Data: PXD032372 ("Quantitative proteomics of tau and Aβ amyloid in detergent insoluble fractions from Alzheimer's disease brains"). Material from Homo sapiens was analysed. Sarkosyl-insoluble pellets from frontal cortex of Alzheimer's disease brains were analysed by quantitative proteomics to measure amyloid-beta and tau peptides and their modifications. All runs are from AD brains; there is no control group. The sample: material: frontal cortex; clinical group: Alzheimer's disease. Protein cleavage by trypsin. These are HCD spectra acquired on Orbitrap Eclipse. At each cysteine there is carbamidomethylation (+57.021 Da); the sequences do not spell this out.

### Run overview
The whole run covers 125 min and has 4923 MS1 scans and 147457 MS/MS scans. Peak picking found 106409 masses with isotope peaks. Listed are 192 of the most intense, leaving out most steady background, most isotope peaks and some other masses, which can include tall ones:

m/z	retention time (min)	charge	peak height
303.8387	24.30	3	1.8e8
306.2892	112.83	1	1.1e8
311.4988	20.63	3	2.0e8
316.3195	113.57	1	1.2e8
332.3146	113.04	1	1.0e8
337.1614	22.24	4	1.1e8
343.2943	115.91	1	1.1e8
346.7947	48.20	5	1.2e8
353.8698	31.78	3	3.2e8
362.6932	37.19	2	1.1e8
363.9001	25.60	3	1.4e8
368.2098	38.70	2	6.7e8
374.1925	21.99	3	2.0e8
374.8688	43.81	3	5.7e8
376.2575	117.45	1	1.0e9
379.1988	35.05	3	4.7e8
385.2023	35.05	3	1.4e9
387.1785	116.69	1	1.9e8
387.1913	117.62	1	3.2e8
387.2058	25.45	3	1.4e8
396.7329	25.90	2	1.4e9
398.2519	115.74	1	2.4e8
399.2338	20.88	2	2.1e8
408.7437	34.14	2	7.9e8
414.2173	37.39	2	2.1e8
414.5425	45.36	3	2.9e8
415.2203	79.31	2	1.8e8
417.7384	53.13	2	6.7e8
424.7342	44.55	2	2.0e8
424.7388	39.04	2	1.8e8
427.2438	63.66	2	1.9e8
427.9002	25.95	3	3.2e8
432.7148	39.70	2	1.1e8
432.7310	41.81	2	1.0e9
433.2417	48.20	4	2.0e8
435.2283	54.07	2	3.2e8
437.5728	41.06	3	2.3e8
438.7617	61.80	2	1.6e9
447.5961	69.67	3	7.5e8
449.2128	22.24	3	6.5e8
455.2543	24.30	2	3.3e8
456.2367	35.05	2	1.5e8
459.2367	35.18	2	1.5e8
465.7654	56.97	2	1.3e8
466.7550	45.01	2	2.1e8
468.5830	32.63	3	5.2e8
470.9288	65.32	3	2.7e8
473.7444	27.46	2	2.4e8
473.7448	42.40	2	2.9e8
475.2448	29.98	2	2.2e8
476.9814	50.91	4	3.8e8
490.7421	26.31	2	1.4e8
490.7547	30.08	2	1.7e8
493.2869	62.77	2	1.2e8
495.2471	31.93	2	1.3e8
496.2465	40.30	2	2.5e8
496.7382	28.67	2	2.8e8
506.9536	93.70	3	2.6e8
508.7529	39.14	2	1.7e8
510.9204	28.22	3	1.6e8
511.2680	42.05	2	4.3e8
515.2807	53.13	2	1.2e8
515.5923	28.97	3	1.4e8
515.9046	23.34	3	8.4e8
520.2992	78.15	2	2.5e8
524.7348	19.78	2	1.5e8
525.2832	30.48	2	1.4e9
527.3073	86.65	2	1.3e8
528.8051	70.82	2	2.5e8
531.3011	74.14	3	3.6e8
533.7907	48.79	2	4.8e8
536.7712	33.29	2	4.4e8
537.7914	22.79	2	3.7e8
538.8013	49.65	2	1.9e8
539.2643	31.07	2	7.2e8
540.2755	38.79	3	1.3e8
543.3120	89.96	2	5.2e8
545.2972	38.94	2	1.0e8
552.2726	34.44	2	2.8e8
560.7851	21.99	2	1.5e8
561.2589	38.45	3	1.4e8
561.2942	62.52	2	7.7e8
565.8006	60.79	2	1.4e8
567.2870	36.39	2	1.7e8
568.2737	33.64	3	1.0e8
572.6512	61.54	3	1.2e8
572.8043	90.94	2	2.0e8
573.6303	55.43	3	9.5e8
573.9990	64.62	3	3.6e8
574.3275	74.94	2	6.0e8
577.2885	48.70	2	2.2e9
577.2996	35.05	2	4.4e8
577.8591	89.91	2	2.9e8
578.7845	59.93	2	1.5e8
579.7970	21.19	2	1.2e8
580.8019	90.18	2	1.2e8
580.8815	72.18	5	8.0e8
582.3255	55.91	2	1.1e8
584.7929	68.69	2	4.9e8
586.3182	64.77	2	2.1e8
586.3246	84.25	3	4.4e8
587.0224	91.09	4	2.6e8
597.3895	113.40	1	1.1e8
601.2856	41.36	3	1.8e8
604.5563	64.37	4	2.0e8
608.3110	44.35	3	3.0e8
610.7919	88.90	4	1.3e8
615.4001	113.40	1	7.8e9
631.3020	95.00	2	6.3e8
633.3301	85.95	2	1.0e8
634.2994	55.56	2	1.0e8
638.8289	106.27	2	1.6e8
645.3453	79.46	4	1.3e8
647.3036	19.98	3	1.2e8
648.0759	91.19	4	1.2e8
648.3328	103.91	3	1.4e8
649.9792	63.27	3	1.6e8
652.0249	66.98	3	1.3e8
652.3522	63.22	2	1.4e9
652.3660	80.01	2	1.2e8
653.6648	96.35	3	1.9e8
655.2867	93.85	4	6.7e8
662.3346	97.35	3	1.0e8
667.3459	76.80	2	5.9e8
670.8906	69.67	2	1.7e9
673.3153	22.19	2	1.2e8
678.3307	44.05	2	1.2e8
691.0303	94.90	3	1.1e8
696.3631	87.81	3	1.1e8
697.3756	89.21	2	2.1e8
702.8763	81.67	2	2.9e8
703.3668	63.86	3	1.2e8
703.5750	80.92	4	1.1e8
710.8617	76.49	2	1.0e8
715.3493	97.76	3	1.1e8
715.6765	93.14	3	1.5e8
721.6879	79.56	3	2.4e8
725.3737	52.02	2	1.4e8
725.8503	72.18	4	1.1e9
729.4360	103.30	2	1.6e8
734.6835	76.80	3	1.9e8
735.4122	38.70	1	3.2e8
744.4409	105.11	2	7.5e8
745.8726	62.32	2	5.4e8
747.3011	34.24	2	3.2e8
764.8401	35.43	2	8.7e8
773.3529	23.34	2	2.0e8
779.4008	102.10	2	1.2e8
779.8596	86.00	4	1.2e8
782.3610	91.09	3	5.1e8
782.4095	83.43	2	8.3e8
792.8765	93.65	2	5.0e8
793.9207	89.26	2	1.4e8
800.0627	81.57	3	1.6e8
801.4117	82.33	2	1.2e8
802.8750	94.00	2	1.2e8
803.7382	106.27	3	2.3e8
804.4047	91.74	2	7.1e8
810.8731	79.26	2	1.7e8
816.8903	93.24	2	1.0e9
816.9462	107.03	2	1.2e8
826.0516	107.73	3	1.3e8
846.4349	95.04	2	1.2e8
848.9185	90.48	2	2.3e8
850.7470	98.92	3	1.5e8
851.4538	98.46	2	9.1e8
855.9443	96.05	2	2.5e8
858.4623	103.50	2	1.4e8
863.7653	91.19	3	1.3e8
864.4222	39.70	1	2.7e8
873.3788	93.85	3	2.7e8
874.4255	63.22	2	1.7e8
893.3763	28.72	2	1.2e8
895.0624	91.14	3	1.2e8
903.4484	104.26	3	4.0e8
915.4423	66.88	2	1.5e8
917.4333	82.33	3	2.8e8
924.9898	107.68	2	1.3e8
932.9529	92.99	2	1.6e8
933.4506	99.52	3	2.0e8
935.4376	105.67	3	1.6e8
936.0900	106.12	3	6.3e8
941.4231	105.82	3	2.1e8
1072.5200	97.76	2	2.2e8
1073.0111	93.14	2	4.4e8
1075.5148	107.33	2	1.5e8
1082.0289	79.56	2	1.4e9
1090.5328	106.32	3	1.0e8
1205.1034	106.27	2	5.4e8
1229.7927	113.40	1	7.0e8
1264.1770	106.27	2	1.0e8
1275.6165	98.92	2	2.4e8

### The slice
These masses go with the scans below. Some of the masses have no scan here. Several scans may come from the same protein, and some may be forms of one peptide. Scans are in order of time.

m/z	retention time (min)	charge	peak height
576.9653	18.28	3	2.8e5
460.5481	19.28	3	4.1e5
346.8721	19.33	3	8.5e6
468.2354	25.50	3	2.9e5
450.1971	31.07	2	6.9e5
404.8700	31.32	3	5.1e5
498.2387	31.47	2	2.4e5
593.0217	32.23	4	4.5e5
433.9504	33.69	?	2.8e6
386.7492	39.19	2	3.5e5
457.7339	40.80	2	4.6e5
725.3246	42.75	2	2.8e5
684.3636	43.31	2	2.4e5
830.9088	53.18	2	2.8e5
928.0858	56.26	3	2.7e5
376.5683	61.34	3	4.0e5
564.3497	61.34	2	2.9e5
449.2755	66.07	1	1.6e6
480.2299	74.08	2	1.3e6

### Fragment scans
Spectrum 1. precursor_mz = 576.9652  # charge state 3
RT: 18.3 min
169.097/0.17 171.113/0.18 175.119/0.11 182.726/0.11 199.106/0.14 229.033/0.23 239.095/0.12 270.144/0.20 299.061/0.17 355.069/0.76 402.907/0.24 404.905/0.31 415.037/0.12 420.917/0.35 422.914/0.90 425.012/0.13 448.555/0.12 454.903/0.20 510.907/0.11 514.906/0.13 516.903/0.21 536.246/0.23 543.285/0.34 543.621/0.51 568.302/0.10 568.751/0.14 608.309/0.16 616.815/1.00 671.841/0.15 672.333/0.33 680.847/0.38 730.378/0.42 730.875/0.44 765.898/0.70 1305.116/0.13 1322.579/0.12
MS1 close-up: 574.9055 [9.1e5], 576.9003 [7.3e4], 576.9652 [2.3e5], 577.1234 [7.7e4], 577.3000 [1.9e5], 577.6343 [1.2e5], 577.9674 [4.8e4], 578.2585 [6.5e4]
Ranking:
- TPAVQPQHSHESVRR (probable, 90%)
Ions assigned:
- 171.113: a2
- 175.119: y1
- 199.106: b2
- 270.144: b3
- 543.285: y14+++
- 543.621: y14+++ isotope
- 608.309: y10-NH3++
- 616.815: y10++
- 671.841: y11-H2O++
- 672.333: y11-NH3++
- 680.847: y11++
- 730.378: y12++
- 730.875: y12++ isotope
- 765.898: y13++

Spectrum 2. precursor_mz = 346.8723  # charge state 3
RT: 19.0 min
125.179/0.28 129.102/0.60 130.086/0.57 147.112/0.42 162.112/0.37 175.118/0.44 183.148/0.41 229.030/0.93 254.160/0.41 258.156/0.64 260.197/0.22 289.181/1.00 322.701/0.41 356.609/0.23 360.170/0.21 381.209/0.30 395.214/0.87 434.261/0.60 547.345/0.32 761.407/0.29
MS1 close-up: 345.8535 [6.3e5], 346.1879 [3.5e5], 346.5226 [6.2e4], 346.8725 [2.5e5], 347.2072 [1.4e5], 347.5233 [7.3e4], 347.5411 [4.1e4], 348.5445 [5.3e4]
Ranking:
- TRHPISSLK (confident, 99%)
Ions assigned:
- 129.102: y1-H2O
- 130.086: y1-NH3
- 147.112: y1
- 258.156: b2
- 260.197: y2
- 322.701: y6++
- 381.209: b7-H2O++
- 395.214: b3
- 434.261: y4
- 547.345: y5
- 761.407: b7-H2O

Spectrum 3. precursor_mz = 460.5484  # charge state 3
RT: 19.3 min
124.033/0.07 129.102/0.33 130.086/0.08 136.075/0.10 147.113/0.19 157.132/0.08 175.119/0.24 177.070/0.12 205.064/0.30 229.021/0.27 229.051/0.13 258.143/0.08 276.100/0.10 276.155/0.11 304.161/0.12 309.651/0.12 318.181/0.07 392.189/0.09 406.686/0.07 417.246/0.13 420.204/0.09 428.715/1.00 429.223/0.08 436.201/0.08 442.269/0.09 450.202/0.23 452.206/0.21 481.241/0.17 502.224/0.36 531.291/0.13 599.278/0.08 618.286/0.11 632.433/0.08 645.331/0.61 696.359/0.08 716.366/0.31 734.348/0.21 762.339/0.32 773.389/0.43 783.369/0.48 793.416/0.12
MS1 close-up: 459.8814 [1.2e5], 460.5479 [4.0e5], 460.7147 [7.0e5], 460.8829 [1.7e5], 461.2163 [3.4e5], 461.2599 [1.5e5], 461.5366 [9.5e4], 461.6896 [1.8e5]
Ranking:
- SREEPYHYGNK (confident, 99%)
Ions assigned:
- 129.102: y1-H2O
- 130.086: y1-NH3
- 136.075: imm Y
- 147.113: y1
- 309.651: y5++
- 318.181: y3
- 450.202: b7++
- 481.241: y4
- 502.224: b4
- 599.278: b5
- 734.348: a6
- 762.339: b6

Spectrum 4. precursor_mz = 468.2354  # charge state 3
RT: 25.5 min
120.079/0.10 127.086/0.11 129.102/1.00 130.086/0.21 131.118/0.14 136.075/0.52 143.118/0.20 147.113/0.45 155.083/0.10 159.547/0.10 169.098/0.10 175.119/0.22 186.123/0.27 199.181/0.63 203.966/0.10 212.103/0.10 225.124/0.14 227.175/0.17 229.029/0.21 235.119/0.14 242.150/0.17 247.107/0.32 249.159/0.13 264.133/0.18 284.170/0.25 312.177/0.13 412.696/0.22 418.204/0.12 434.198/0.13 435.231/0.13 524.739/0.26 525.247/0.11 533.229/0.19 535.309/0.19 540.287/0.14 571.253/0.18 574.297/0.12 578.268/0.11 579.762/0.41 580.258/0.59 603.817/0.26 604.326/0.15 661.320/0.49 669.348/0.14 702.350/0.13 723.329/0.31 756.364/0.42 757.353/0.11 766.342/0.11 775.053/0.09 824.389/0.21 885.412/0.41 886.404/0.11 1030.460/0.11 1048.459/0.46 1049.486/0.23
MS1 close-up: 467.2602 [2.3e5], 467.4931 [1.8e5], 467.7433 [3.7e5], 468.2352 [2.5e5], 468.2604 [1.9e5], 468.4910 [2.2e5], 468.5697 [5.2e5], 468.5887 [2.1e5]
Ranking:
- ILQYESEQQHK (confident, 99%)
Ions assigned:
- 129.102: y1-H2O
- 130.086: y1-NH3
- 136.075: imm Y
- 147.113: y1
- 199.181: a2
- 227.175: b2
- 242.150: int(LQ)
- 284.170: y2
- 434.198: y7-H2O++
- 524.739: y8++
- 540.287: y4
- 579.762: y9-H2O++
- 580.258: y9-NH3++
- 756.364: y6
- 885.412: y7
- 1030.460: y8-H2O
- 1048.459: y8

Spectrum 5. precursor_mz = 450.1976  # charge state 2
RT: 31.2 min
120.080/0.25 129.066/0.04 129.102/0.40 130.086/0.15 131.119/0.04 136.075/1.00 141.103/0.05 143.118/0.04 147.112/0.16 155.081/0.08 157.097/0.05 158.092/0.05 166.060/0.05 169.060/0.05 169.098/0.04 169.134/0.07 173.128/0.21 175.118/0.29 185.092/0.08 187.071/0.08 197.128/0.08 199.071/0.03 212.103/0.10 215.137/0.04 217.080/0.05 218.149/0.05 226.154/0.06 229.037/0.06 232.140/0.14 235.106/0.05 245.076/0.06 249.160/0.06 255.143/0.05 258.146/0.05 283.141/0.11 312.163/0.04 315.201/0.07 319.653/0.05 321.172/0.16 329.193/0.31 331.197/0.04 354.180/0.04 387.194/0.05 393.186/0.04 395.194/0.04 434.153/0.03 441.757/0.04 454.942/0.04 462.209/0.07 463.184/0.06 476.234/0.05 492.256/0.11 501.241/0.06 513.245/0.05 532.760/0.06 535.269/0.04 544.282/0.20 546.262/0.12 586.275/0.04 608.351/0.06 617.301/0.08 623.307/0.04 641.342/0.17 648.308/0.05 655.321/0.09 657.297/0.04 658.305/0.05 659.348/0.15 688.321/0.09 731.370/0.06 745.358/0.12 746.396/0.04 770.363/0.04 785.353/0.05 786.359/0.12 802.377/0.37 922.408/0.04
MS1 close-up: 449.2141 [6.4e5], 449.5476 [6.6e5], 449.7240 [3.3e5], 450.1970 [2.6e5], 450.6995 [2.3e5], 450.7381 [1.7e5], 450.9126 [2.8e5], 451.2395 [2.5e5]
Ranking:
- EDYYPGR (confident, 98%)
Ions assigned:
- 136.075: imm Y
- 158.092: y1-NH3
- 175.118: y1
- 217.080: a2
- 232.140: y2
- 245.076: b2
- 312.163: y3-NH3
- 319.653: y5-NH3++
- 329.193: y3
- 492.256: y4
- 655.321: y5

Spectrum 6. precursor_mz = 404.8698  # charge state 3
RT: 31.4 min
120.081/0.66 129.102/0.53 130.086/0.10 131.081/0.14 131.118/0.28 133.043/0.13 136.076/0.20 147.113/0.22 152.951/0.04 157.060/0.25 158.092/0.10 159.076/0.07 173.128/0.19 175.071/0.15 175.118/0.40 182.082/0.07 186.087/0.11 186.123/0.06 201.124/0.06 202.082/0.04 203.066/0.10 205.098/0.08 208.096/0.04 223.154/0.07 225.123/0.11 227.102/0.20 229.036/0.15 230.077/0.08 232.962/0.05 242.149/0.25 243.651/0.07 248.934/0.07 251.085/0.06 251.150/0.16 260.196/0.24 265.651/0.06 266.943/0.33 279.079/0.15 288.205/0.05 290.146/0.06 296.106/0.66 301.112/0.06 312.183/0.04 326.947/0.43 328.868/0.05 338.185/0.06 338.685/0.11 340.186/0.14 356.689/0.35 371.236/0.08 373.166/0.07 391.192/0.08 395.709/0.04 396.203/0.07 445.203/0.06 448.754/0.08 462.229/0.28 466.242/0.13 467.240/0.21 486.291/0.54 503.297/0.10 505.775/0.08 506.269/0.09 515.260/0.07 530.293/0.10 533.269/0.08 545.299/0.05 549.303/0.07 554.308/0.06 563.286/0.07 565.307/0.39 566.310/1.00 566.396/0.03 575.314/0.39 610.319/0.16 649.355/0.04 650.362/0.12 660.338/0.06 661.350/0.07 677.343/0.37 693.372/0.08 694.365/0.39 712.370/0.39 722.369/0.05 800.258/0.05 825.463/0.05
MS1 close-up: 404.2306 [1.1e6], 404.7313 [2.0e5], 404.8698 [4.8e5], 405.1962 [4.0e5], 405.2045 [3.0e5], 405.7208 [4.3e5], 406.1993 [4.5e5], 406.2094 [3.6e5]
Ranking:
- SDNALHLASER (confident, 99%)
Ions assigned:
- 158.092: y1-NH3
- 175.071: a2
- 175.118: y1
- 203.066: b2
- 301.112: int(DNA)
- 356.689: y6++
- 391.192: y3
- 445.203: y4-NH3
- 448.754: y8++
- 462.229: y4
- 505.775: y9++
- 563.286: y10++
- 575.314: y5
- 694.365: y6-H2O
- 712.370: y6
- 825.463: y7

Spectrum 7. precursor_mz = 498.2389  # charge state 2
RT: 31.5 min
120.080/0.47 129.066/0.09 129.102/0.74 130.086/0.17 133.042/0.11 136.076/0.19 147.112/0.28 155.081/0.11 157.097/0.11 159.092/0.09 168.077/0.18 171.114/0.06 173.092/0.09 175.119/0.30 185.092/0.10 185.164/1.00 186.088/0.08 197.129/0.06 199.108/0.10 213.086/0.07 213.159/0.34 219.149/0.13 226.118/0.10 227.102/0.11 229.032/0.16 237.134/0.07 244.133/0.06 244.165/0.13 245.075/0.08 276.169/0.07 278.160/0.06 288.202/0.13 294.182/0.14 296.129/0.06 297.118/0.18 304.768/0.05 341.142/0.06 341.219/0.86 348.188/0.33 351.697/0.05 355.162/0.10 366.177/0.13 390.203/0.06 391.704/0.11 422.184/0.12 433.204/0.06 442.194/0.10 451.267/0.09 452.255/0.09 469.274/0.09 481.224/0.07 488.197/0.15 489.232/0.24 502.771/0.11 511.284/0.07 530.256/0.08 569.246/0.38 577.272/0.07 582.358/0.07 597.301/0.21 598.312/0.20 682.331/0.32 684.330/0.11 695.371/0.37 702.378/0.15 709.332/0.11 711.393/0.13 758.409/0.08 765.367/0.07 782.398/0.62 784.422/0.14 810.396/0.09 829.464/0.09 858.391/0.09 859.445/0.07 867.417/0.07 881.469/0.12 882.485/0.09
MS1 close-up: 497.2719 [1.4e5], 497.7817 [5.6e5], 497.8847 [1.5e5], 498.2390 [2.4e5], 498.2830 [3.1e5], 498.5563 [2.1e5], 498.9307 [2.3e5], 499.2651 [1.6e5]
Ranking:
- QGQIFCSR (confident, 99%)
Ions assigned:
- 120.080: imm F
- 133.042: imm C(cam)
- 168.077: b2-H2O
- 175.119: y1
- 186.088: b2
- 297.118: b3-NH3
- 422.184: y3
- 489.232: precursor-H2O++
- 569.246: y4
- 682.331: y5
- 810.396: y6
- 867.417: y7
Likely co-fragmented peptide: LVSPEQPPK (2+), giving y1 147.112, b2 213.159, y2 244.165, y3 341.219, y4 469.274, y6 695.371, y8 881.469

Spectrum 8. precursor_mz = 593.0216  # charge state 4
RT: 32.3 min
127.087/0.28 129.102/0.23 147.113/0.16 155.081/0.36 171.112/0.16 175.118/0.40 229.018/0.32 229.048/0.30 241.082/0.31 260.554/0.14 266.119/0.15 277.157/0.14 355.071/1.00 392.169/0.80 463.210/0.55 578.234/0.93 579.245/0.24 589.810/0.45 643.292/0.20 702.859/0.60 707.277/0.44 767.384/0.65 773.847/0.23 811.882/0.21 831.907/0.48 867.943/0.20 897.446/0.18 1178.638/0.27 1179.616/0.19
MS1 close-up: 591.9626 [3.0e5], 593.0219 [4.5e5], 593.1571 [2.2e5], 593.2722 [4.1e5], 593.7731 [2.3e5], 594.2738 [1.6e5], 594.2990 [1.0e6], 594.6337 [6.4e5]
Ranking:
- GPAEEEKRPLAPEEEEDAGCR (confident, 99%)
Ions assigned:
- 127.087: a2
- 155.081: b2
- 175.118: y1
- 392.169: y3
- 463.210: y4
- 578.234: y5
- 589.810: b11++
- 702.859: b13++
- 707.277: y6
- 767.384: b14++
- 831.907: b15++
- 897.446: b8
- 1178.638: b11

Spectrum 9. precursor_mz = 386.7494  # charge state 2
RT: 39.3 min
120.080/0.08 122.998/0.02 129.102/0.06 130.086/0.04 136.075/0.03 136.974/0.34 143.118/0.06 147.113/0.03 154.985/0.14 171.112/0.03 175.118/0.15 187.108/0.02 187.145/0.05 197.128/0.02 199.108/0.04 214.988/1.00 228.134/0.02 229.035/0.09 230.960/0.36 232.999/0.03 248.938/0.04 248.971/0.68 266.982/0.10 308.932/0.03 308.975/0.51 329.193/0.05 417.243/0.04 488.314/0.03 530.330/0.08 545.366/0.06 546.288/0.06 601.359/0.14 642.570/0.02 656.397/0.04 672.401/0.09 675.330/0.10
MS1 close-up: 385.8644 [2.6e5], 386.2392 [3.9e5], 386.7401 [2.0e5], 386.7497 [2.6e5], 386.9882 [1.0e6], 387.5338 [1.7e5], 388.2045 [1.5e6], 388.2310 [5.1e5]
Ranking: none found

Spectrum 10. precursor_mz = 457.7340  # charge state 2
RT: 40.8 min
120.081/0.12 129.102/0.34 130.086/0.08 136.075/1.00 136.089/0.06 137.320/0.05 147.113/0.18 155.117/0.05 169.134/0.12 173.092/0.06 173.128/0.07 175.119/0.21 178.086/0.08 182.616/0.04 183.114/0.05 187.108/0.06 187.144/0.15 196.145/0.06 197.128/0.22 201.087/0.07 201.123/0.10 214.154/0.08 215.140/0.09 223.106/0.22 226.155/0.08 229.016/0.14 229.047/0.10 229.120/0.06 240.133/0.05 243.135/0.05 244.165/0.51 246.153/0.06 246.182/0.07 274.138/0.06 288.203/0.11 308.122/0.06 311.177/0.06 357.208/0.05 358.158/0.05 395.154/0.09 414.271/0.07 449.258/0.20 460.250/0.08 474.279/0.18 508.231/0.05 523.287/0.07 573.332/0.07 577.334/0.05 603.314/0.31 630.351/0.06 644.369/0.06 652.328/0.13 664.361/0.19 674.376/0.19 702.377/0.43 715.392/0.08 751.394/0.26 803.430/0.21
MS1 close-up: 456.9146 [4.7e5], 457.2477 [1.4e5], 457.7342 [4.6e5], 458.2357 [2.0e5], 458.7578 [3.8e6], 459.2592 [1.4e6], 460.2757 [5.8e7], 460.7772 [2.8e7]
Ranking:
- YSSYGLPK (confident, 99%)
Ions assigned:
- 129.102: y1-H2O
- 130.086: y1-NH3
- 136.075: imm Y
- 147.113: y1
- 223.106: a2
- 226.155: y2-H2O
- 244.165: y2
- 308.122: int(SYG)
- 395.154: int(SSYG)
- 414.271: y4
- 577.334: y5
- 664.361: y6
- 751.394: y7

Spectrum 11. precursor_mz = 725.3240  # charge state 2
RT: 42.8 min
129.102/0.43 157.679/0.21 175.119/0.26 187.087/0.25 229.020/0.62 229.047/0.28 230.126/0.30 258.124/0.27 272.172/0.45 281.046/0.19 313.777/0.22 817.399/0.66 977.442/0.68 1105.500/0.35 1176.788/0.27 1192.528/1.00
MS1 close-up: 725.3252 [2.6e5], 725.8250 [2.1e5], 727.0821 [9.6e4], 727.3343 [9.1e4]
Ranking:
- AWSQCSTEEVPR (confident, 99%)
Ions assigned:
- 175.119: y1
- 230.126: a2
- 258.124: b2
- 272.172: y2
- 817.399: y7
- 977.442: y8
- 1105.500: y9
- 1192.528: y10

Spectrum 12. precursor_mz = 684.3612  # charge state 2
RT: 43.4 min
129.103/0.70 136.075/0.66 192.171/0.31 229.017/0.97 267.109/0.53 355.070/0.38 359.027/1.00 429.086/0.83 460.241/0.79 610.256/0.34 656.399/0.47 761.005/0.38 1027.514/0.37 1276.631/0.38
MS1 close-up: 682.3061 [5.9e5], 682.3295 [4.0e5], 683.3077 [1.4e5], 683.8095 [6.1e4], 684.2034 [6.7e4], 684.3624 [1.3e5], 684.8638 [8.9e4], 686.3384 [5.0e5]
Ranking:
- EHIAASVSIPSEK (possible, 60%)
- other (possible, 40%)
Ions assigned:
- 129.103: y1-H2O
- 267.109: b2
- 460.241: y4

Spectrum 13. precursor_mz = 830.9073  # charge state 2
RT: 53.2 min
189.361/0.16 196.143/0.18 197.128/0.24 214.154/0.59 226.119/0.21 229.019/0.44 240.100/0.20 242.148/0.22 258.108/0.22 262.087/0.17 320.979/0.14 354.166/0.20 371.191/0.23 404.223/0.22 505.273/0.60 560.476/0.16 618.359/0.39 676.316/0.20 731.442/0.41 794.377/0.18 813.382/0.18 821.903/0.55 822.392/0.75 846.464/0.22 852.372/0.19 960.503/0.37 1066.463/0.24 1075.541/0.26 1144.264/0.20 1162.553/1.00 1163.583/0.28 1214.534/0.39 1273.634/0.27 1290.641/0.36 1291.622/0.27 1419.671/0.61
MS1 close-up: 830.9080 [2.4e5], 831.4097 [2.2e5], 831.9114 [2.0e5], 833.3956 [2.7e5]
Ranking:
- QLEQSDNDLLTQTR (confident, 99%)
Ions assigned:
- 214.154: a2
- 240.100: int(EQ-H2O)
- 242.148: b2
- 258.108: int(EQ)
- 354.166: b3-NH3
- 371.191: b3
- 404.223: y3
- 505.273: y4
- 618.359: y5
- 731.442: y6
- 821.903: precursor-H2O++
- 822.392: precursor-NH3++
- 846.464: y7
- 960.503: y8
- 1075.541: y9
- 1162.553: y10
- 1290.641: y11
- 1419.671: y12

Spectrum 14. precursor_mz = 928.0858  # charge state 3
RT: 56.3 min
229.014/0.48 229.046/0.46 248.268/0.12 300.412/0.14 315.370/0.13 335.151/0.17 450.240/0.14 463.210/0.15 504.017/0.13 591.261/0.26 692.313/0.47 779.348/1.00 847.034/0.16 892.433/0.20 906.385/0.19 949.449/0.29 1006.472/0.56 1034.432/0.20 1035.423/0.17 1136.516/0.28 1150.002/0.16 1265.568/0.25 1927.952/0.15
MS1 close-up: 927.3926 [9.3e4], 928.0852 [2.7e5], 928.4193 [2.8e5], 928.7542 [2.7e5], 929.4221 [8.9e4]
Ranking:
- GSIQVPKYEEEEEEEGGLSTQQCR (probable, 90%)
Ions assigned:
- 335.151: y2
- 463.210: y3
- 591.261: y4
- 692.313: y5
- 779.348: y6
- 892.433: y7
- 949.449: y8
- 1006.472: y9

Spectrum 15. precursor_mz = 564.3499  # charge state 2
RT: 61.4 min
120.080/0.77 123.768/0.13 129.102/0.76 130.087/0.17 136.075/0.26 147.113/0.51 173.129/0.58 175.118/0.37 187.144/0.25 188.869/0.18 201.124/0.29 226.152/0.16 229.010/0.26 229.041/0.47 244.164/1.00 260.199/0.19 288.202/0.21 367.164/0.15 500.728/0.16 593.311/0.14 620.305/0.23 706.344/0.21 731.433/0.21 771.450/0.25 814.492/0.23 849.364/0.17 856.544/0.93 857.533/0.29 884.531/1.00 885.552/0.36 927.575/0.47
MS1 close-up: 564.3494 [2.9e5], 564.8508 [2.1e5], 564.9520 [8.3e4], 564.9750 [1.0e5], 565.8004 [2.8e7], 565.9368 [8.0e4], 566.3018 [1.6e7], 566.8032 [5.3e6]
Ranking:
- SLLGRPFLPK (confident, 99%)
Ions assigned:
- 120.080: imm F
- 129.102: y1-H2O
- 130.087: y1-NH3
- 147.113: y1
- 173.129: a2
- 201.124: b2
- 226.152: y2-H2O
- 244.164: y2
- 771.450: b7
- 814.492: y7
- 856.544: a8
- 884.531: b8
- 927.575: y8

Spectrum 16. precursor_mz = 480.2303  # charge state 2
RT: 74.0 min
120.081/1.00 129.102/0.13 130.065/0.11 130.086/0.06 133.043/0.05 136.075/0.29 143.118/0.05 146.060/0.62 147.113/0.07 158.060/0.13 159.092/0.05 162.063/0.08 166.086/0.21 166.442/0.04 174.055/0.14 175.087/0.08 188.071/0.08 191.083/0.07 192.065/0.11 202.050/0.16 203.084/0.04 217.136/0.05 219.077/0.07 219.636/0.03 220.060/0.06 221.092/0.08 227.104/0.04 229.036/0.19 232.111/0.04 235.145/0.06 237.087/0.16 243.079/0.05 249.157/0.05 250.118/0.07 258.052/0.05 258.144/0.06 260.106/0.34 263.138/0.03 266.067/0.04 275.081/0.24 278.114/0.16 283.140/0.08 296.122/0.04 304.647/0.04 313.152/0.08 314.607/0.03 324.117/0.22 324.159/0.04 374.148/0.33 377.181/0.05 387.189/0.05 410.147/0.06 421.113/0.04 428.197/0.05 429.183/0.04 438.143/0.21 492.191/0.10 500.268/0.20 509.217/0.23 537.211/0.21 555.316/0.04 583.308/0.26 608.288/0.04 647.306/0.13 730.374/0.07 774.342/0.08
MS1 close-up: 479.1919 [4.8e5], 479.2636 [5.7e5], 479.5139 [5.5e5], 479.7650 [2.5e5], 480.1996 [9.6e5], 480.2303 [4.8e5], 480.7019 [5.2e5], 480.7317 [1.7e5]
Ranking:
- KEELM(ox)FF (likely, 70%)
- other (unlikely, 30%)
Ions assigned:
- 120.081: imm F
- 166.086: y1
- 258.144: b2
- 313.152: y2
- 324.159: b5++
- 387.189: b3
- 500.268: b4
- 583.308: b5-CH4SO
- 647.306: b5
- 730.374: b6-CH4SO

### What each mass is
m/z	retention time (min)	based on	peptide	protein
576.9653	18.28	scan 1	TPAVQPQHSHESVRR	FAM131B
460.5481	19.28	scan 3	SREEPYHYGNK	PRICKLE2
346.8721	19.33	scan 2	TRHPISSLK	PRICKLE2
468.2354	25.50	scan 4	ILQYESEQQHK	SORBS2
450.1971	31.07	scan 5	EDYYPGR	PRICKLE2
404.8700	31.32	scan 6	SDNALHLASER	PRICKLE2
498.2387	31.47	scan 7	QGQIFCSR	PRICKLE2
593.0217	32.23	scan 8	GPAEEEKRPLAPEEEEDAGCR	FAM131B
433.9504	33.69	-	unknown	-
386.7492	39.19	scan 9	unknown	-
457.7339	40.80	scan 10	YSSYGLPK	PRICKLE2
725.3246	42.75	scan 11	AWSQCSTEEVPR	SORBS2
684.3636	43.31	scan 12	EHIAASVSIPSEK (uncertain)	BAG6, if the peptide is right
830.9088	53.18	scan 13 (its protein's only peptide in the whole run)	QLEQSDNDLLTQTR	RUFY2 (rests on one peptide)
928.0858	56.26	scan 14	GSIQVPKYEEEEEEEGGLSTQQCR	PRICKLE2
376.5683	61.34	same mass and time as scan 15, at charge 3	SLLGRPFLPK	PRICKLE2
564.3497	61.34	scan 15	SLLGRPFLPK	PRICKLE2
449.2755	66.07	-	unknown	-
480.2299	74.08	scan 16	KEELM(ox)FF (uncertain)	DSTN, if the peptide is right

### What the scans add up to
- Scans 1 and 8: 2 peptides of Protein FAM131B (FAM131B, Q86XD5). These scans cover residues 94-108 and 271-291 of its 332 residues.
- Scans 2, 3, 5, 6, 7, 10, 14 and 15: 8 peptides of Prickle-like protein 2 (PRICKLE2, Q7Z3G6). These scans cover residues 291-308, 396-406, 470-476, 496-528, 695-705 and 813-820 of its 844 residues.
- Scans 4 and 11: 2 peptides of Sorbin and SH3 domain-containing protein 2 (SORBS2, O94875). These scans cover residues 477-487 and 492-503 of its 1100 residues.